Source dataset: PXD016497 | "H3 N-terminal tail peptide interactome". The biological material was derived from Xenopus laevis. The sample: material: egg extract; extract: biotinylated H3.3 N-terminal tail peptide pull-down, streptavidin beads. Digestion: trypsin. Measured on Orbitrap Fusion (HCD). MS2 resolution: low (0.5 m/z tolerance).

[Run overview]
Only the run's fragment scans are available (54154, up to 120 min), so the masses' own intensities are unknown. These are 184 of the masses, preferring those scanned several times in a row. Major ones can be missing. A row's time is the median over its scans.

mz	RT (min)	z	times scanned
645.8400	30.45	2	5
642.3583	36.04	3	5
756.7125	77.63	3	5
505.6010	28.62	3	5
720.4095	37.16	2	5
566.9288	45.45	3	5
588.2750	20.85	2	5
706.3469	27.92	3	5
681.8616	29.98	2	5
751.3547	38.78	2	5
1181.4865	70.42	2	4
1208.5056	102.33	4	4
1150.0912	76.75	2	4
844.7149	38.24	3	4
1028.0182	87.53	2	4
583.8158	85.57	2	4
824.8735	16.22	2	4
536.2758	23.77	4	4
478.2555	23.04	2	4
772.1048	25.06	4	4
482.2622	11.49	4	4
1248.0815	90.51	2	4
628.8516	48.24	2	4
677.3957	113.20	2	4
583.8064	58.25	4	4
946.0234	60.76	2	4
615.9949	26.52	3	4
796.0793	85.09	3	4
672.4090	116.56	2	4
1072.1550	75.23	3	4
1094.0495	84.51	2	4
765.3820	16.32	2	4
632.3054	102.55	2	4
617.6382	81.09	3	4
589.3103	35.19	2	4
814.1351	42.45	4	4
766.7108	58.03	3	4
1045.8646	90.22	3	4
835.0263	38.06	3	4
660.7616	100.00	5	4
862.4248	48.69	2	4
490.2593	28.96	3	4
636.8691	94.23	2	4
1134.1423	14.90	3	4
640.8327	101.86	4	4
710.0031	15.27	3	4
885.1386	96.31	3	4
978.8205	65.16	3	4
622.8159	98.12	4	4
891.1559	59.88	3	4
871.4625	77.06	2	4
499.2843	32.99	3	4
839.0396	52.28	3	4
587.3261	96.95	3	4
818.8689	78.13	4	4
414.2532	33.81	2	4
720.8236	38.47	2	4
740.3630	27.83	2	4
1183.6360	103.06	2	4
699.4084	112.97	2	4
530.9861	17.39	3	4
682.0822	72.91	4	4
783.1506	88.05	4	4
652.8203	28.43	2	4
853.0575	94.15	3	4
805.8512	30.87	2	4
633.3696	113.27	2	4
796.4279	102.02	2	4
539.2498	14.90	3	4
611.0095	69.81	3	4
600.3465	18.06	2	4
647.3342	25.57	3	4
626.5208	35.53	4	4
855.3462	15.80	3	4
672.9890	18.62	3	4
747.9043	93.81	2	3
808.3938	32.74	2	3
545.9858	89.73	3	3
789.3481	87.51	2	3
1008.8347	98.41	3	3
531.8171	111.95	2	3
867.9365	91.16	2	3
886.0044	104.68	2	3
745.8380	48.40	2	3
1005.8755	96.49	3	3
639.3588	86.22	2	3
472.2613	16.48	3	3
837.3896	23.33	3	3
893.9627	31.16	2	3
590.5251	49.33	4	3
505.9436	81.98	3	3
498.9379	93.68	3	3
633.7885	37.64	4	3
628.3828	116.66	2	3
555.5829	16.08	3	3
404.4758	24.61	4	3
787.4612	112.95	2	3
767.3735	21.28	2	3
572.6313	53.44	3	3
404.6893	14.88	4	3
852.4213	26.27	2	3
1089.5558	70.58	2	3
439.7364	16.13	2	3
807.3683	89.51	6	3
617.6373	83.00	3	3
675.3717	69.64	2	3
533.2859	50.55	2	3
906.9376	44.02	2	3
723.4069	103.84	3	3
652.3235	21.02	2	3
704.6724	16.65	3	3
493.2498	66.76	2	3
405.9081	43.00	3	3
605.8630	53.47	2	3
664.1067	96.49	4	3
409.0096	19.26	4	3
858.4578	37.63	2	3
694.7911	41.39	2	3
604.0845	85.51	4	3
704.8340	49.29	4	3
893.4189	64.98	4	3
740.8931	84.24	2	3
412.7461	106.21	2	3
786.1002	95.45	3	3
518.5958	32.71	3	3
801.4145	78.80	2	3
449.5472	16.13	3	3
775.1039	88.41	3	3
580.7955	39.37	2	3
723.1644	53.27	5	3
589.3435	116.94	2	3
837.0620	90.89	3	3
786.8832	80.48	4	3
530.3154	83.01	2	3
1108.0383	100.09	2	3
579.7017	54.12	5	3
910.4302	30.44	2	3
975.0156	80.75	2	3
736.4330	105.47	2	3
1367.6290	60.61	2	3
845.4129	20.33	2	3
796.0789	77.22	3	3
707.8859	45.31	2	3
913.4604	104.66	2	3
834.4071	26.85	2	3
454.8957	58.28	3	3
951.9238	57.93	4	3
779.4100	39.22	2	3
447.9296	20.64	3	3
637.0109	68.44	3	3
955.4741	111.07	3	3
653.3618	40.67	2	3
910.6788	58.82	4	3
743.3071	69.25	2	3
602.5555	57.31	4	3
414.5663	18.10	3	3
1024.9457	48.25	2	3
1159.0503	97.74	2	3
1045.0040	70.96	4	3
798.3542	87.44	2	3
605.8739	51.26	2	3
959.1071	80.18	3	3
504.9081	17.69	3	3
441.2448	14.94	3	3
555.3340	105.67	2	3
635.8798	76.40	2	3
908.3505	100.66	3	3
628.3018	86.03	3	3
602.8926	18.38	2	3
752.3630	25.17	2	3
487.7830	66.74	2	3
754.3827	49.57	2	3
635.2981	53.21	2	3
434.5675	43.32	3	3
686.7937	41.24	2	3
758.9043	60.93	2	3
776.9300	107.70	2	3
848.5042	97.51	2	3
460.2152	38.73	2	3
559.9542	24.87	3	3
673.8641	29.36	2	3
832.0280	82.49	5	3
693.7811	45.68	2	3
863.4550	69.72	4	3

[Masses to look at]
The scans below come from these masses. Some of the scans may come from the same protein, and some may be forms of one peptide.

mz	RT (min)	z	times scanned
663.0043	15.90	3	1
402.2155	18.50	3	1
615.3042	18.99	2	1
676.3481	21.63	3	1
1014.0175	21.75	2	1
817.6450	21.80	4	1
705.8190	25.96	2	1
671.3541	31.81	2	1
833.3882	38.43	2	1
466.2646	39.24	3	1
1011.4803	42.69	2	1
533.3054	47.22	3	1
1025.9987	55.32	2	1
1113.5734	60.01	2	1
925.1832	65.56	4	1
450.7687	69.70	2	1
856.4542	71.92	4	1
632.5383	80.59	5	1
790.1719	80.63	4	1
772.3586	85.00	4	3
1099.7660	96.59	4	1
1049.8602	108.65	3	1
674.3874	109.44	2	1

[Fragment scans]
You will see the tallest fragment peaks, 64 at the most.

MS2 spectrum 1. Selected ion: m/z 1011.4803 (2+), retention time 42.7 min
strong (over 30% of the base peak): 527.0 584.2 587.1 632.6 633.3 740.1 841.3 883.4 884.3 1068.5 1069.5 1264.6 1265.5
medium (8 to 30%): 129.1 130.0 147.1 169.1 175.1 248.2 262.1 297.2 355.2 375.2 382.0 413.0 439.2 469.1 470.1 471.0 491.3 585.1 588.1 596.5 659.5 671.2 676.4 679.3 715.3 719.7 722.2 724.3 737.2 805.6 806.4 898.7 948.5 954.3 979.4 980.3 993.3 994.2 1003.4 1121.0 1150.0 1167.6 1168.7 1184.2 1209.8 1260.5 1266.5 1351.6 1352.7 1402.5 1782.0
Proposed peptides:
  (pyro)-QDDAGGGSSPVGGAPAKPDISR, 0.99
Protein: Vasodilator-stimulated phosphoprotein (vasp.L, Q6GQB0)
Annotation:
| m/z | ion |
|---|---|
| 883.4 | y8 |
| 587.1 | y5 |
| 1068.5 | y11 |
| 633.3 | y13^2 |
| 584.2 | y12^2 or b7 |
| 884.3 | y8 iso1 |
| 1069.5 | y11 iso1 |
| 1264.6 | y13 |
| 1265.5 | y13 iso1 |
| 841.3 | y19^2 |
| 527.0 | b6 |
| 740.1 | b9-H2O |
| 588.1 | y5 iso1 |
| 676.4 | y14^2 |
| 375.2 | y3 |
| 805.6 | y18^2 |
| 994.2 | b12-NH3 |
| 1003.4 | p-NH3^2 |
| 898.7 | y20^2 |
| 715.3 | y6 |
| 954.3 | b11 |
| 993.3 | b12-H2O |
| 470.1 | b5 |
| 175.1 | y1 |
| 671.2 | b8 |
| 262.1 | y2 |
| 413.0 | b4 |
| 1167.6 | y12 |
| 1351.6 | y14 |
| 1168.7 | y12 iso1 |

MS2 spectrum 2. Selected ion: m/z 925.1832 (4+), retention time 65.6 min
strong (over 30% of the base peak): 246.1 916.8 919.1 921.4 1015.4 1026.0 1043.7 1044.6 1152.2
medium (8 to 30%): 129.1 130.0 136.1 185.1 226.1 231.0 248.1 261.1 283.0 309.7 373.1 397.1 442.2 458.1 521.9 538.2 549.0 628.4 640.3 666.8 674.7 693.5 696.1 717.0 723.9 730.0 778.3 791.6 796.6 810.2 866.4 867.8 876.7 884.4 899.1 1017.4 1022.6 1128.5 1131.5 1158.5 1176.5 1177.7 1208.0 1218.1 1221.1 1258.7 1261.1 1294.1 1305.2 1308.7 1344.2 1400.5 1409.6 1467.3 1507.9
Proposed peptides: none found

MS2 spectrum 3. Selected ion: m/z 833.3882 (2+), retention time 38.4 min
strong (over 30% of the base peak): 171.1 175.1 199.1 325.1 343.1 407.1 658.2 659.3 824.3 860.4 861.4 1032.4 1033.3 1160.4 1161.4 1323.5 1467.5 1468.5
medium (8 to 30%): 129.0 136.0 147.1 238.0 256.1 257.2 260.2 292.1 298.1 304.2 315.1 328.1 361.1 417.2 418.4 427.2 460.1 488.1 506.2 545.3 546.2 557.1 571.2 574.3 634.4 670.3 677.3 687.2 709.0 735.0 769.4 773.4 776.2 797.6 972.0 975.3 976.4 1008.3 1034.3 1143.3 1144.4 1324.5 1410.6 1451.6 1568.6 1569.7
Proposed peptides:
  PTGSYQGDSDLQLER, 0.99
Protein: a variant or close relative of Tubulin beta-4 chain (tubb4, P30883)
Annotation:
| m/z | ion |
|---|---|
| 1032.4 | y9 |
| 1033.3 | y9 iso1 |
| 1160.4 | y10 |
| 171.1 | a2 |
| 658.2 | y5 |
| 1467.5 | y13 |
| 860.4 | y7 |
| 824.3 | p-H2O^2 |
| 1161.4 | y10 iso1 |
| 175.1 | y1 |
| 325.1 | b4-H2O |
| 343.1 | b4 |
| 1323.5 | y11 |
| 199.1 | b2 |
| 238.0 | b3-H2O |
| 1324.5 | y11 iso1 |
| 488.1 | b5-H2O |
| 975.3 | y8 |
| 256.1 | b3 |
| 417.2 | y3 |
| 1569.7 | y14 iso1 |
| 136.0 | Y immonium |
| 1568.6 | y14 |
| 304.2 | y2 |
| 506.2 | b5 |
| 773.4 | y6 |
| 1410.6 | y12 |
| 545.3 | y4 |
| 315.1 | a4 |
| 976.4 | y8 iso1 |
| 1008.3 | b10 |

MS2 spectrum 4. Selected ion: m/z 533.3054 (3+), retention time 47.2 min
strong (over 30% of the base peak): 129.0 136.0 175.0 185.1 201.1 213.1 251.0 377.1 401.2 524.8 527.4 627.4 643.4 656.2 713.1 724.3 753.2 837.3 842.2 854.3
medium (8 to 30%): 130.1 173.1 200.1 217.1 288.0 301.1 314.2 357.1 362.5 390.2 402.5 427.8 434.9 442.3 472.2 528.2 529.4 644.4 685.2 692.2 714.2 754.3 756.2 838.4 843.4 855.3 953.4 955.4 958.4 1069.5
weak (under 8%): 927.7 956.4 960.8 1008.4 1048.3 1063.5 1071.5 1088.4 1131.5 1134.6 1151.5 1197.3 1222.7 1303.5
Proposed peptides:
  IRDVNDEINKLIR, 0.99
Protein: Pre-mRNA-splicing factor ISY1 homolog (isy1.L, Q6GQ78)
Annotation:
| m/z | ion |
|---|---|
| 643.4 | y5 |
| 201.1 | y3^2 |
| 842.2 | b7 |
| 401.2 | y3 |
| 527.4 | p-H2O^3 |
| 136.0 | b2^2 |
| 656.2 | b11^2 |
| 175.0 | y1 |
| 529.4 | y4 |
| 843.4 | b7 iso1 |
| 288.0 | y2 |
| 357.1 | b6^2 or a3 |
| 644.4 | y5 iso1 |
| 955.4 | b8 |
| 1069.5 | b9 |
| 956.4 | b8 iso1 |

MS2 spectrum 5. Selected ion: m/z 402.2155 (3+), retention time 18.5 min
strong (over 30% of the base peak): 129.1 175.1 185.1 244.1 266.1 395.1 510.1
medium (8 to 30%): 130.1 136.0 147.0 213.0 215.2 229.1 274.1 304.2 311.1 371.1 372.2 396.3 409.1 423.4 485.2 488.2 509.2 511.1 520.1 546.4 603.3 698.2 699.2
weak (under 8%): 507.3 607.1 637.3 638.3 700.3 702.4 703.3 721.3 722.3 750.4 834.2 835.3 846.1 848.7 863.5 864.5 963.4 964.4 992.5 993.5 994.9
Proposed peptides:
  IKELGGPDYGR, 0.99
Protein: Pre-mRNA-splicing factor ISY1 homolog (isy1.L, Q6GQ78)
Annotation:
| m/z | ion |
|---|---|
| 395.1 | y3 |
| 510.1 | y4 |
| 175.1 | y1 |
| 304.2 | y5^2 |
| 215.2 | y2-NH3 |
| 136.0 | Y immonium |
| 511.1 | y4 iso1 |
| 396.3 | y3 iso1 |
| 546.4 | y10^2 |
| 371.1 | b3 |
| 607.1 | y5 |
| 721.3 | y7 |
| 703.3 | y7-H2O |
| 834.2 | y8 |
| 963.4 | y9 |
| 964.4 | y9 iso1 |

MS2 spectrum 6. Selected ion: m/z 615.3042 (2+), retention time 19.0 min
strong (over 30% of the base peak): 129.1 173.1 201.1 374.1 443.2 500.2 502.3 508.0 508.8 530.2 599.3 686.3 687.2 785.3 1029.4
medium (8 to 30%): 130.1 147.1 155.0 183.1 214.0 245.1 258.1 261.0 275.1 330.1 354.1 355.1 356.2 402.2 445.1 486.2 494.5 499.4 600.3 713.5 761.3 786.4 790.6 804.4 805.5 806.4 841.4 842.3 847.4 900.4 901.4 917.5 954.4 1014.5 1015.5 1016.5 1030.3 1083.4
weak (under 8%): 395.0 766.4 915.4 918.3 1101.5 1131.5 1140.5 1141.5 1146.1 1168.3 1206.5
Proposed peptides:
  AEEDVSVGPAQK, 0.99
Protein: Coatomer subunit beta (copb1.L, Q6GNR5)
Annotation:
| m/z | ion |
|---|---|
| 686.3 | y7 |
| 500.2 | y5 |
| 201.1 | b2 |
| 173.1 | a2 |
| 599.3 | y6 |
| 443.2 | y4 |
| 1029.4 | y10 |
| 785.3 | y8 |
| 687.2 | y7 iso1 |
| 445.1 | b4 |
| 900.4 | y9 |
| 1030.3 | y10 iso1 |
| 147.1 | y1 |
| 258.1 | y2-NH3 |
| 183.1 | b2-H2O |
| 275.1 | y2 |
| 600.3 | y6 iso1 |
| 1083.4 | b11 |
| 786.4 | y8 iso1 |
| 330.1 | b3 |
| 1140.5 | y11-H2O |

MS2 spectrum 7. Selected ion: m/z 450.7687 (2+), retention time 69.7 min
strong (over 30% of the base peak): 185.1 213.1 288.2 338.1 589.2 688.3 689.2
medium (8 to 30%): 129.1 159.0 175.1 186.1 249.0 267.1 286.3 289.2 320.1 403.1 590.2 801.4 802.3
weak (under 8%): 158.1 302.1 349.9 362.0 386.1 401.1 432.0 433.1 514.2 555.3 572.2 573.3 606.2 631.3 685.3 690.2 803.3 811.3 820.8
Proposed peptides:
  VLVWDLR, 0.95
Protein: Mitotic checkpoint protein BUB3 (bub3, Q9YGY3)
Annotation:
| m/z | ion |
|---|---|
| 288.2 | y2 |
| 185.1 | a2 |
| 688.3 | y5 |
| 213.1 | b2 |
| 589.2 | y4 |
| 590.2 | y4 iso1 |
| 801.4 | y6 |
| 175.1 | y1 |
| 403.1 | y3 |
| 286.3 | y4-H2O^2 |
| 802.3 | y6 iso1 |
| 159.0 | W immonium |
| 158.1 | y1-NH3 |
| 401.1 | y6^2 |
| 386.1 | y3-NH3 |
| 572.2 | y4-NH3 |

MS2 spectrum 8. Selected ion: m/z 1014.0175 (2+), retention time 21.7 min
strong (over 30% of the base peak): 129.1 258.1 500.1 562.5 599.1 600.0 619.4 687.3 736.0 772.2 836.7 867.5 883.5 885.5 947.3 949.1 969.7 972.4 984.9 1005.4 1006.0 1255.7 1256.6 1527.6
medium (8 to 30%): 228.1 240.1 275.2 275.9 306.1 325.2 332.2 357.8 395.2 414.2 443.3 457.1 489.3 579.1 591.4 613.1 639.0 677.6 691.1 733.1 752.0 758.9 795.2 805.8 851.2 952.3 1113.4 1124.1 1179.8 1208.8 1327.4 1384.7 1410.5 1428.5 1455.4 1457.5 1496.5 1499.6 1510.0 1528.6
Proposed peptides:
  KESGELKPEDDVTVGPAQK, 0.99
Protein: a variant or close relative of Coatomer subunit beta (copb1.L, Q6GNR5)
Annotation:
| m/z | ion |
|---|---|
| 772.2 | b7 |
| 1255.7 | y12 |
| 500.1 | y5 |
| 885.5 | y17^2 |
| 1256.6 | y12 iso1 |
| 599.1 | y6 |
| 1527.6 | b14 |
| 258.1 | b2 |
| 1528.6 | b14 iso1 |
| 443.3 | y4 |
| 275.2 | y2 |
| 1327.4 | b12 |
| 851.2 | b8-H2O |
| 1499.6 | a14 |
| 1410.5 | b13-H2O |
| 1113.4 | b10 |
| 1428.5 | b13 |
| 240.1 | b2-H2O |
| 1496.5 | y14 |

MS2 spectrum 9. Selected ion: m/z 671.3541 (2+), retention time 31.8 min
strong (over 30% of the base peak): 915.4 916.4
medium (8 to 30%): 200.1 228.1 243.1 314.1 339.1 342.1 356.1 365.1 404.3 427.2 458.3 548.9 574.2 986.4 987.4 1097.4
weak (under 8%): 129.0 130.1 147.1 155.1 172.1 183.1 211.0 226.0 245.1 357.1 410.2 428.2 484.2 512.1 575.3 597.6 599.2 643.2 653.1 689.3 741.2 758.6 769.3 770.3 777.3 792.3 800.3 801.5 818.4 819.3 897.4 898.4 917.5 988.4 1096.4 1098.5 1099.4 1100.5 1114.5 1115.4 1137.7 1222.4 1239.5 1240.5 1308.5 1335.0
Proposed peptides:
  LNQAPEDGISAVK, 0.99
Protein: Mitotic checkpoint protein BUB3 (bub3, Q9YGY3)
Annotation:
| m/z | ion |
|---|---|
| 915.4 | y9 |
| 916.4 | y9 iso1 |
| 356.1 | b3 |
| 986.4 | y10 |
| 458.3 | y9^2 |
| 228.1 | b2 |
| 339.1 | b3-NH3 |
| 548.9 | y11-H2O^2 |
| 404.3 | y4 |
| 574.2 | y6 |
| 200.1 | a2 |
| 427.2 | b4 |
| 1097.4 | y11-NH3 |
| 129.0 | y1-H2O |
| 689.3 | y7 |
| 211.0 | b2-NH3 |
| 357.1 | b3 iso1 |
| 147.1 | y1 |
| 410.2 | b4-NH3 |
| 653.1 | b6 |
| 1098.5 | y11-NH3 iso1 |
| 1114.5 | y11 |
| 898.4 | y9-NH3 |
| 818.4 | y8 |
| 897.4 | y9-H2O |
| 1115.4 | y11 iso1 |
| 800.3 | y8-H2O |

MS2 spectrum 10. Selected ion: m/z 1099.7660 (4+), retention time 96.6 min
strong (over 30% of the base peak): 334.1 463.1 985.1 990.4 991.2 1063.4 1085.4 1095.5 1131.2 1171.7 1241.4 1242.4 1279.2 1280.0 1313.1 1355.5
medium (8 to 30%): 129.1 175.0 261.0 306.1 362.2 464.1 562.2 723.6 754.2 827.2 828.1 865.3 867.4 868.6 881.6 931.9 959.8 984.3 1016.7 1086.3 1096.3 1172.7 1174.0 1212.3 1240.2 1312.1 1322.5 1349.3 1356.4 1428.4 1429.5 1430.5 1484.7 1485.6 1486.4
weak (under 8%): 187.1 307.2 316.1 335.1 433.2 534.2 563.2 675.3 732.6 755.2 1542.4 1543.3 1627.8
Proposed peptides:
  FWEVISDEHGIDPTGAYHGDSDLQLERINVYYNEATGGK, 0.99
Protein: Tubulin beta-4 chain (tubb4, P30883)
Annotation:
| m/z | ion |
|---|---|
| 990.4 | y27^3 |
| 1241.4 | y34^3 |
| 1171.7 | y21^2 |
| 1279.2 | y35^3 or b33^3 |
| 463.1 | b3 |
| 1085.4 | y19^2 or y30^3 |
| 334.1 | b2 |
| 1095.5 | p-H2O^4 |
| 1131.2 | y31^3 |
| 1312.1 | y36^3 |
| 1484.7 | y13 |
| 827.2 | y22^3 |
| 306.1 | a2 |
| 1485.6 | y13 iso1 |
| 1174.0 | y32^3 |
| 1240.2 | y22^2 |
| 959.8 | b17^2 |
| 1212.3 | y33^3 |
| 1428.4 | b12 |
| 1429.5 | b12 iso1 |
| 562.2 | y6 or b4 |
| 362.2 | y4 |
| 261.0 | y3 |
| 464.1 | b3 iso1 |
| 881.6 | y23^3 |
| 129.1 | y1-H2O |
| 433.2 | y5 |
| 1627.8 | y30^2 |
| 1542.4 | y28^2 |
| 534.2 | a4 |
| 675.3 | b5 |
| 316.1 | b2-H2O |
| 187.1 | y2-NH3 |

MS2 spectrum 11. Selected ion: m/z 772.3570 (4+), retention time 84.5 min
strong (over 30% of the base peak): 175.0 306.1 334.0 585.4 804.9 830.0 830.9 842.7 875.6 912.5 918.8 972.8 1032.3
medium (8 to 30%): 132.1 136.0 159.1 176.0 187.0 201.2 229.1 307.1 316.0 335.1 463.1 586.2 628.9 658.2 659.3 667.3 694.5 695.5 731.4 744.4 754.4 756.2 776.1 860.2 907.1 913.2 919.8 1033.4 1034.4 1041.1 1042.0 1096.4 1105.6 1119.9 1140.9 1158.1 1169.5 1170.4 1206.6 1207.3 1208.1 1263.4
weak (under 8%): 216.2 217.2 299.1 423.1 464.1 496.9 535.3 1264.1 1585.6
Against scan 10, the neutral mass is about 1309.64 Da lighter. Shared peaks include that scan's b2 and b3. Moved by the same mass, divided by the ion's charge: scan 10's y13 to 175.0 (y1 here), y22^2 to 585.4 (y10^2 here), y30^2 to 972.8 (y18^2 here), y31^3 to 694.5 (y19^3 here), y36^3 to 875.6 (y24^3 here).
Proposed peptides:
  FWEVISDEHGIDPTGAYHGDSDLQLER, 0.99
Protein: Tubulin beta-4 chain (tubb4, P30883)
Annotation:
| m/z | ion |
|---|---|
| 918.8 | y25^3 |
| 175.0 | y1 |
| 830.0 | y15^2 |
| 306.1 | a2 |
| 842.7 | b15^2 or y23^3 |
| 972.8 | y18^2 |
| 334.0 | b2 |
| 875.6 | y24^3 |
| 804.9 | y22^3 or b14-H2O^2 |
| 1032.3 | y9 |
| 585.4 | y10^2 |
| 1033.4 | y9 iso1 |
| 860.2 | y7 |
| 694.5 | y19^3 |
| 744.4 | b6-H2O |
| 1041.1 | y19^2 |
| 463.1 | b3 |
| 1169.5 | y10 |
| 159.1 | W immonium |
| 1206.6 | y22^2 |
| 658.2 | y5 |
| 316.0 | b2-H2O |
| 136.0 | Y immonium |
| 1096.4 | y20-H2O^2 |
| 756.2 | y6-NH3 |
| 1170.4 | y10 iso1 |
| 754.4 | b13-H2O^2 |
| 1263.4 | y23^2 |
| 1105.6 | y20^2 |
| 464.1 | b3 iso1 |

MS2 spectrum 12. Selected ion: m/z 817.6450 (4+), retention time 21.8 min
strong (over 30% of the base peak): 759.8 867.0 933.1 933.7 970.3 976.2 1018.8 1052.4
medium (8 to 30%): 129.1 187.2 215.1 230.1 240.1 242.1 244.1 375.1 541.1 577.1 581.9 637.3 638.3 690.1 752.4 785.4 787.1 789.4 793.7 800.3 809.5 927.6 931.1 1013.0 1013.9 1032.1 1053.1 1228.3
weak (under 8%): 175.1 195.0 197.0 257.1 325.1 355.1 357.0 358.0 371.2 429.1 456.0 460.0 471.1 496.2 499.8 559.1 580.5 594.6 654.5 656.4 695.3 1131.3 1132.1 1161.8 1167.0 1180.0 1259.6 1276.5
Proposed peptides:
  ITQQGERPPPTTTQDDNDIQGGRGQSDISR, 0.99
Protein: Vasodilator-stimulated phosphoprotein (vasp.L, Q6GQB0)
Annotation:
| m/z | ion |
|---|---|
| 976.2 | y27^3 |
| 1018.8 | y28^3 |
| 933.1 | y26^3 |
| 867.0 | y16^2 |
| 1052.4 | y29^3 |
| 931.1 | y17^2 |
| 809.5 | y15^2 |
| 787.1 | y22^3 |
| 375.1 | y3 |
| 1032.1 | y19^2 or b29^3 |
| 637.3 | y12^2 |
| 187.2 | a2 |
| 1228.3 | y23^2 |
| 785.4 | a7 |
| 215.1 | b2 |
| 244.1 | y2-H2O |
| 577.1 | y5 |
| 325.1 | b3-H2O |
| 1131.3 | y21^2 |
| 456.0 | b8^2 |
| 175.1 | y1 |
| 197.0 | b2-H2O |
| 471.1 | b4 |
| 460.0 | y8^2 |

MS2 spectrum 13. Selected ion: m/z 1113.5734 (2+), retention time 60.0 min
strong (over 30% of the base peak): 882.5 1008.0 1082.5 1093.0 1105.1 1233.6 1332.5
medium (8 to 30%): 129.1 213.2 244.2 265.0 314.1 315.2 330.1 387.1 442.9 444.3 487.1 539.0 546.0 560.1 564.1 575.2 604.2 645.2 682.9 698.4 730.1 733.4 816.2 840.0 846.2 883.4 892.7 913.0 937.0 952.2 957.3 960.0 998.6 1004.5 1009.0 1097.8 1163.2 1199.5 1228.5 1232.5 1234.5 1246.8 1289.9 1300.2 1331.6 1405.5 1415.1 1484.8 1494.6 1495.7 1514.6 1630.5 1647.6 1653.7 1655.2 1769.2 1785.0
Proposed peptides:
  LVTEMGTYVTQSALSSSRPAK, 0.90
Protein: Coatomer subunit beta (copb1.L, Q6GNR5)
Annotation:
| m/z | ion |
|---|---|
| 1008.0 | y19^2 |
| 1232.5 | y12 |
| 1494.6 | y14 or b14 |
| 1331.6 | y13 |
| 315.2 | y3 |
| 129.1 | y1-H2O |
| 892.7 | y17^2 |
| 314.1 | b3 |
| 213.2 | b2 |
| 442.9 | b4 |
| 645.2 | y6 |

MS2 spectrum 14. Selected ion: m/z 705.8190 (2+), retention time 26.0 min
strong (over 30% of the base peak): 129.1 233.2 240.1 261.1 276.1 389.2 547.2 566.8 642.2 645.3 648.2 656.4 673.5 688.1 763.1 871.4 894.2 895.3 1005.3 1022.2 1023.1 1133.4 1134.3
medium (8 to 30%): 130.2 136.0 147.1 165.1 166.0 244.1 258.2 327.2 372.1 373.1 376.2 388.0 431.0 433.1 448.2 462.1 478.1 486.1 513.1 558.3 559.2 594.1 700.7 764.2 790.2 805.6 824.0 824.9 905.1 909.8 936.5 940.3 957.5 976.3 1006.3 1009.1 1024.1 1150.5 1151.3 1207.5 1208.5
Proposed peptides:
  IFQQMDTNNDGK, 0.99
Protein: Hippocalcin-like protein 1 (hpca.L, A0A8J1M8T6)
Annotation:
| m/z | ion |
|---|---|
| 129.1 | y1-H2O |
| 233.2 | a2 |
| 763.1 | y7 |
| 648.2 | y6 or b5 |
| 894.2 | y8 |
| 1022.2 | y9 |
| 261.1 | b2 |
| 547.2 | y5 |
| 1023.1 | y9 iso1 |
| 389.2 | b3 |
| 895.3 | y8 iso1 |
| 764.2 | y7 iso1 |
| 372.1 | b3-NH3 |
| 1150.5 | y10 |
| 1207.5 | b10 |
| 147.1 | y1 |
| 433.1 | y4 |
| 1208.5 | b10 iso1 |

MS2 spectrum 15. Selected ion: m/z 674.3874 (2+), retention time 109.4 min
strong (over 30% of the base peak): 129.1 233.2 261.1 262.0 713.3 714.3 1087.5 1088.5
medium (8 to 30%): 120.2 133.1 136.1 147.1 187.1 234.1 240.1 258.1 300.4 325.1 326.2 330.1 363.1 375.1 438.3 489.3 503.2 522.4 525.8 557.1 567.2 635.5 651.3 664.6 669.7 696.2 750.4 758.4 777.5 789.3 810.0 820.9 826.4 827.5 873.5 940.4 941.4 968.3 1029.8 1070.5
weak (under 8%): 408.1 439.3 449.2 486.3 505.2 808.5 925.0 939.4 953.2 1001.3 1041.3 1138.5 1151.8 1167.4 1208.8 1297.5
Proposed peptides:
  FLFNLPLNIEK, 0.99
Protein: Exocyst complex component 2 (exoc2.L, A0A1L8FXQ8)
Annotation:
| m/z | ion |
|---|---|
| 713.3 | y6 |
| 233.2 | a2 |
| 714.3 | y6 iso1 |
| 261.1 | b2 |
| 1087.5 | y9 |
| 129.1 | y1-H2O |
| 826.4 | y7 |
| 941.4 | b8-H2O |
| 940.4 | y8 |
| 147.1 | y1 |
| 258.1 | y2-H2O |
| 503.2 | y4 |
| 1070.5 | y9-NH3 |
| 486.3 | y4-NH3 |
| 505.2 | b4-NH3 |
| 408.1 | b3 |
| 808.5 | y7-H2O |

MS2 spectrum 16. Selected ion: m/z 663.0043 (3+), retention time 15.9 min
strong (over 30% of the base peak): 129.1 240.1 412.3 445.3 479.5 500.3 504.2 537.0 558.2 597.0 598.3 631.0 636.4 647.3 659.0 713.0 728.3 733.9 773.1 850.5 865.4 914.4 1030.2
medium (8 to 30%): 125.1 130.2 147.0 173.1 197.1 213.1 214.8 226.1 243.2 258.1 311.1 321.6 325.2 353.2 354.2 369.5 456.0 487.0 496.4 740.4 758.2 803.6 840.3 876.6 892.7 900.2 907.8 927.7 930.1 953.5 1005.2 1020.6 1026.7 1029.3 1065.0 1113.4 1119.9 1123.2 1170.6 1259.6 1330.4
Against scan 6, this peptide measures about 757.40 Da heavier. Shared peaks include that scan's y1, y5 and y10.
Proposed peptides:
  KESGEVKAEEDVSVGPAQK, 0.99
Protein: Coatomer subunit beta (copb1.L, Q6GNR5)
Annotation:
| m/z | ion |
|---|---|
| 865.4 | y17^2 |
| 129.1 | y1-H2O |
| 240.1 | b2-H2O |
| 500.3 | y5 |
| 773.1 | b15^2 |
| 740.4 | b7-H2O |
| 147.0 | y1 |
| 1029.3 | y10 |
| 930.1 | y18^2 |
| 173.1 | b3^2 |
| 258.1 | b2 |

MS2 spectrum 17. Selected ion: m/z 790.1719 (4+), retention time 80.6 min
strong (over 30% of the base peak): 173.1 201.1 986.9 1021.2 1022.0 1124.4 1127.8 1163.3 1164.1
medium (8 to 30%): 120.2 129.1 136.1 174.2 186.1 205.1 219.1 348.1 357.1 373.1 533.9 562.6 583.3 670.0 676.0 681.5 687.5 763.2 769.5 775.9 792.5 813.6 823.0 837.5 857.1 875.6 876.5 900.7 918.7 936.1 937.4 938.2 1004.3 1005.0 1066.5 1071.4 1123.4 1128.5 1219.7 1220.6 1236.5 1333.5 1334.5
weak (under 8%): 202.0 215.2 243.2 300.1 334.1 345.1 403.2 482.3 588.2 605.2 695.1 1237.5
Proposed peptides:
  SIFGEDALANVSIEKPIHLGPEASVTGHIR, 0.99
Protein: a variant or close relative of Coatomer subunit beta (copb1.L, Q6GNR5)
Annotation:
| m/z | ion |
|---|---|
| 173.1 | a2 |
| 1021.2 | y19^2 |
| 986.9 | y28^3 |
| 1163.3 | y22^2 |
| 201.1 | b2 |
| 1127.8 | y21^2 |
| 1123.4 | y11 |
| 775.9 | y22^3 |
| 769.5 | y7 |
| 813.6 | y23^3 |
| 875.6 | y25^3 |
| 120.2 | F immonium |
| 792.5 | y15^2 |
| 918.7 | y26^3 |
| 1219.7 | y23^2 or y12-NH3 |
| 687.5 | y13^2 |
| 1066.5 | y10 |
| 348.1 | b3 |
| 583.3 | y5 |
| 1236.5 | y12 |
| 482.3 | y4 |
| 1237.5 | y12 iso1 |

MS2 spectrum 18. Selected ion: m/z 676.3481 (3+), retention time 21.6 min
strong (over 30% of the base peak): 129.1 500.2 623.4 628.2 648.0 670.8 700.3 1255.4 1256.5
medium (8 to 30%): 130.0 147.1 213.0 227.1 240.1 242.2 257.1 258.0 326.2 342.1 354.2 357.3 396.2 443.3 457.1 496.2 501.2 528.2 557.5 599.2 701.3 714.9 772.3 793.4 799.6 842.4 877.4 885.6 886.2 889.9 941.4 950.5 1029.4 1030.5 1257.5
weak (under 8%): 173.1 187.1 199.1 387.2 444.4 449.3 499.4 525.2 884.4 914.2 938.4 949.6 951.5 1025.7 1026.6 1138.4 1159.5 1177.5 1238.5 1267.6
The same neutral mass as scan 8, at another charge and at about the same time. Recurring here: scan 8's b2, b7, y5, y6, y12 and y17^2.
Proposed peptides:
  KESGELKPEDDVTVGPAQK, 0.99
Protein: a variant or close relative of Coatomer subunit beta (copb1.L, Q6GNR5)
Annotation:
| m/z | ion |
|---|---|
| 129.1 | y1-H2O |
| 500.2 | y5 |
| 1255.4 | y12 |
| 1256.5 | y12 iso1 |
| 700.3 | y7 |
| 628.2 | y12^2 |
| 240.1 | b2-H2O |
| 885.6 | y17^2 |
| 599.2 | y6 |
| 443.3 | y4 or b12^3 |
| 772.3 | b7 |
| 258.0 | b2 |
| 701.3 | y7 iso1 |
| 501.2 | y5 iso1 |
| 147.1 | y1 |
| 1029.4 | y10 |
| 714.9 | b13^2 |
| 557.5 | b10^2 |
| 257.1 | y2-H2O or b5-H2O^2 |
| 842.4 | y16^2 |
| 1030.5 | y10 iso1 |
| 173.1 | b3^2 |
| 1238.5 | y12-NH3 |

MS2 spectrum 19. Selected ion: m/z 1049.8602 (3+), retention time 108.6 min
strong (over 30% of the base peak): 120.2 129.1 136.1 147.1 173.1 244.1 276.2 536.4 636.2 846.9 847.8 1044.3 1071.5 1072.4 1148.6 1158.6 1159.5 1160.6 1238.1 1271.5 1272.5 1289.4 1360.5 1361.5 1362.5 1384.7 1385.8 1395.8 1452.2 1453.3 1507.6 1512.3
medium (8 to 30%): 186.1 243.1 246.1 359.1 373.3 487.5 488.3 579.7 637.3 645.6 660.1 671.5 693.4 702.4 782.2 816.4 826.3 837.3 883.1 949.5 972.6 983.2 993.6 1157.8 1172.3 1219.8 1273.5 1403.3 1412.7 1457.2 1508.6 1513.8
Proposed peptides: unidentified

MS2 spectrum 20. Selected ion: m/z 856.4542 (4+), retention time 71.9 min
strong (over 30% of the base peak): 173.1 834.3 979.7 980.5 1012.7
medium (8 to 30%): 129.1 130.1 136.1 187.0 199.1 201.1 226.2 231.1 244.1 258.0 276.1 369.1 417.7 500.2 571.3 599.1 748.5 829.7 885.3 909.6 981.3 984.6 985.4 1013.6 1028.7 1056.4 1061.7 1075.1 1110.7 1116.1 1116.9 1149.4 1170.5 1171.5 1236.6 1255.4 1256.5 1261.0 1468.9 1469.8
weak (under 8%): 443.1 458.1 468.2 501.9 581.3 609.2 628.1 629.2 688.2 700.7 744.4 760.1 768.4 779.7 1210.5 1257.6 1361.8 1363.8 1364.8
Proposed peptides:
  SLGEVPIVETELKKESGELKPEDDVTVGPAQK at M+1, 0.90
Protein: a variant or close relative of Coatomer subunit beta (copb1.L, Q6GNR5)
Annotation:
| m/z | ion |
|---|---|
| 979.7 | y27^3 |
| 173.1 | a2 |
| 1012.7 | y28^3 |
| 129.1 | y1-H2O |
| 258.0 | b3 |
| 201.1 | b2 |
| 885.3 | y17^2 |
| 909.6 | y25^3 |
| 500.2 | y5 |
| 1468.9 | y27^2 |
| 599.1 | y6 |
| 369.1 | b4-H2O |
| 443.1 | y4 |
| 1361.8 | b25^2 |
| 468.2 | b5-H2O |
| 581.3 | y6-H2O |
| 1363.8 | y25^2 |

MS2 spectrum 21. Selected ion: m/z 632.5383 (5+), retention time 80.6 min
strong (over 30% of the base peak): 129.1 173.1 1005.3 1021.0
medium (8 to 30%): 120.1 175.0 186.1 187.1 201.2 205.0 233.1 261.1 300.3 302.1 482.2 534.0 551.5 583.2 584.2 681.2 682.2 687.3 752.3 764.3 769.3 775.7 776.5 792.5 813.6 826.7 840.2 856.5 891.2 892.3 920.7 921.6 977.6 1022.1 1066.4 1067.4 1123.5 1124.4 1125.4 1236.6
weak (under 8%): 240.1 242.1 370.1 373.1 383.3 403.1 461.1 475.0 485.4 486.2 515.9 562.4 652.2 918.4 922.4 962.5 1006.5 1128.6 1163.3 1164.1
Proposed peptides:
  SIFGEDALANVSIEKPIHLGPEASVTGHIR at M+1, 0.85
Protein: a variant or close relative of Coatomer subunit beta (copb1.L, Q6GNR5)
Annotation:
| m/z | ion |
|---|---|
| 173.1 | a2 |
| 1021.0 | y19^2 |
| 201.2 | b2 |
| 792.5 | y15^2 |
| 1123.5 | y11 |
| 583.2 | y5 |
| 482.2 | y4 |
| 175.0 | y1 |
| 1124.4 | y11 iso1 |
| 681.2 | y19^3 |
| 775.7 | y22^3 |
| 1066.4 | y10 |
| 840.2 | y8 |
| 977.6 | y18^2 |
| 769.3 | y7 |
| 813.6 | y23^3 |
| 856.5 | y16^2 |
| 752.3 | y7-NH3 or y21^3 |
| 687.3 | y13^2 |
| 534.0 | b5 or y10^2 |
| 1236.6 | y12 |
| 1067.4 | y10 iso1 |
| 562.4 | y11^2 |
| 652.2 | y18^3 |
| 918.4 | y26^3 |
| 485.4 | y9^2 |
| 1163.3 | y22^2 |

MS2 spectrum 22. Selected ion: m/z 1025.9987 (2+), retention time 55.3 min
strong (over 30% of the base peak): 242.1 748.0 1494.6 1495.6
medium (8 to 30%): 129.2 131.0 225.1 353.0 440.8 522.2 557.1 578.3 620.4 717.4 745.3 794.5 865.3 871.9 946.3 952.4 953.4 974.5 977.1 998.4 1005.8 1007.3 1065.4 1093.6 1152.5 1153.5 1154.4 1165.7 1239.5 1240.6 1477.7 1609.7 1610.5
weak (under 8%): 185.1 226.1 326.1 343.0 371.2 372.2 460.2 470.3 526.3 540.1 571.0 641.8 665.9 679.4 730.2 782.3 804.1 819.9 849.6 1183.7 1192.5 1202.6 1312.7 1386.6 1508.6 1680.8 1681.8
Proposed peptides:
  LQEADPSASSLSSSLSASASR, 0.99
Protein: mRNA m(6)A methyltransferase (mettl3.L, Q6NUC3)
Annotation:
| m/z | ion |
|---|---|
| 1494.6 | y16 |
| 1495.6 | y16 iso1 |
| 748.0 | y16^2 |
| 242.1 | b2 |
| 952.4 | y10 |
| 1239.5 | y13 |
| 1240.6 | y13 iso1 |
| 1152.5 | y12 |
| 557.1 | b5 |
| 1609.7 | y17 |
| 1153.5 | y12 iso1 |
| 865.3 | y9 |
| 953.4 | y10 iso1 |
| 1065.4 | y11 |
| 225.1 | b2-NH3 |
| 620.4 | y13^2 |
| 578.3 | y6 |
| 353.0 | b3-H2O |
| 540.1 | b5-NH3 |
| 1681.8 | y18 iso1 |
| 343.0 | a3 |
| 371.2 | b3 |
| 1680.8 | y18 |

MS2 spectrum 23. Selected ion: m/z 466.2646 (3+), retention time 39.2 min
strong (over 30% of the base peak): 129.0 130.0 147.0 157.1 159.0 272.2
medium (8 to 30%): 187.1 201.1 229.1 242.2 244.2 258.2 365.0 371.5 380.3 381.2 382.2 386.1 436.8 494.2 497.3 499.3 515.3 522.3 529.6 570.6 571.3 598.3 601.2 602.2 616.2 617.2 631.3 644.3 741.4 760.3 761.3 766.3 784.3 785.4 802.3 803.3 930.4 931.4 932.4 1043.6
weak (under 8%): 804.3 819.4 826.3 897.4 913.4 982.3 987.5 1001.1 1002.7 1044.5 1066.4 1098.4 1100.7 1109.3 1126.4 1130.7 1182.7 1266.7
Proposed peptides:
  AANPLGIEIDKQK, 0.99
Protein: Exocyst complex component 2 (exoc2.L, A0A1L8FXQ8)
Annotation:
| m/z | ion |
|---|---|
| 129.0 | y1-H2O or b3^2 |
| 147.0 | y1 |
| 930.4 | y8 |
| 631.3 | y5 |
| 760.3 | y6 |
| 381.2 | y6^2 or y10^3 |
| 571.3 | y10^2 |
| 386.1 | y3-NH3 |
| 258.2 | y2-NH3 |
| 931.4 | y8 iso1 |
| 229.1 | a3 |
| 522.3 | y9^2 |
| 1043.6 | y9 |
| 761.3 | y6 iso1 |
| 766.3 | b8 |
| 1044.5 | y9 iso1 |
| 913.4 | y8-NH3 |

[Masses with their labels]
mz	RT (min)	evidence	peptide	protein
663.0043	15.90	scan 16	KESGEVKAEEDVSVGPAQK	copb1.L
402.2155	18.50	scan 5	IKELGGPDYGR	isy1.L
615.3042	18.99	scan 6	AEEDVSVGPAQK	copb1.L
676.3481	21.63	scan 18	KESGELKPEDDVTVGPAQK	a variant or close relative of copb1.L
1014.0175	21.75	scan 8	KESGELKPEDDVTVGPAQK	a variant or close relative of copb1.L
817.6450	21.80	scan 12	ITQQGERPPPTTTQDDNDIQGGRGQSDISR	vasp.L
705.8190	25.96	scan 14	IFQQMDTNNDGK	hpca.L
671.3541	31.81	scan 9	LNQAPEDGISAVK	bub3
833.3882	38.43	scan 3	PTGSYQGDSDLQLER	a variant or close relative of tubb4
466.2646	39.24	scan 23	AANPLGIEIDKQK	exoc2.L
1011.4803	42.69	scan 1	(pyro)-QDDAGGGSSPVGGAPAKPDISR	vasp.L
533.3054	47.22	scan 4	IRDVNDEINKLIR	isy1.L
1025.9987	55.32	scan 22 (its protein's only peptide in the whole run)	LQEADPSASSLSSSLSASASR	mettl3.L (rests on one peptide)
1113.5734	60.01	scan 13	LVTEMGTYVTQSALSSSRPAK	copb1.L
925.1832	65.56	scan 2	unknown	-
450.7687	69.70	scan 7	VLVWDLR	bub3
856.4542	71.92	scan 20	SLGEVPIVETELKKESGELKPEDDVTVGPAQK at M+1	a variant or close relative of copb1.L
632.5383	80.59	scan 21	SIFGEDALANVSIEKPIHLGPEASVTGHIR at M+1	a variant or close relative of copb1.L
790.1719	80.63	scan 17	SIFGEDALANVSIEKPIHLGPEASVTGHIR	a variant or close relative of copb1.L
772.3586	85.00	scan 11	FWEVISDEHGIDPTGAYHGDSDLQLER	tubb4
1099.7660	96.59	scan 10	FWEVISDEHGIDPTGAYHGDSDLQLERINVYYNEATGGK	tubb4
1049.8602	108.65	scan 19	unknown	-
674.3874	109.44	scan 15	FLFNLPLNIEK	exoc2.L

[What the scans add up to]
- Scans 1 and 12: 2 peptides of Vasodilator-stimulated phosphoprotein (vasp.L, Q6GQB0). These scans cover residues 238-259 and 289-318 of its 386 residues.
- Scans 3, 10 and 11: 3 peptides of Tubulin beta-4 chain (tubb4, P30883) or of its close relatives.
- Scans 4 and 5: 2 peptides of Pre-mRNA-splicing factor ISY1 homolog (isy1.L, Q6GQ78). These scans cover residues 70-82 and 91-101 of its 284 residues.
- Scans 6, 8, 13, 16, 17, 18, 20 and 21: 6 peptides of Coatomer subunit beta (copb1.L, Q6GNR5) or of its close relatives.
- Scans 7 and 9: 2 peptides of Mitotic checkpoint protein BUB3 (bub3, Q9YGY3). These scans cover residues 15-27 and 165-171 of its 330 residues.
- Scans 15 and 23: 2 peptides of Exocyst complex component 2 (exoc2.L, A0A1L8FXQ8). These scans cover residues 131-143 and 282-292 of its 925 residues.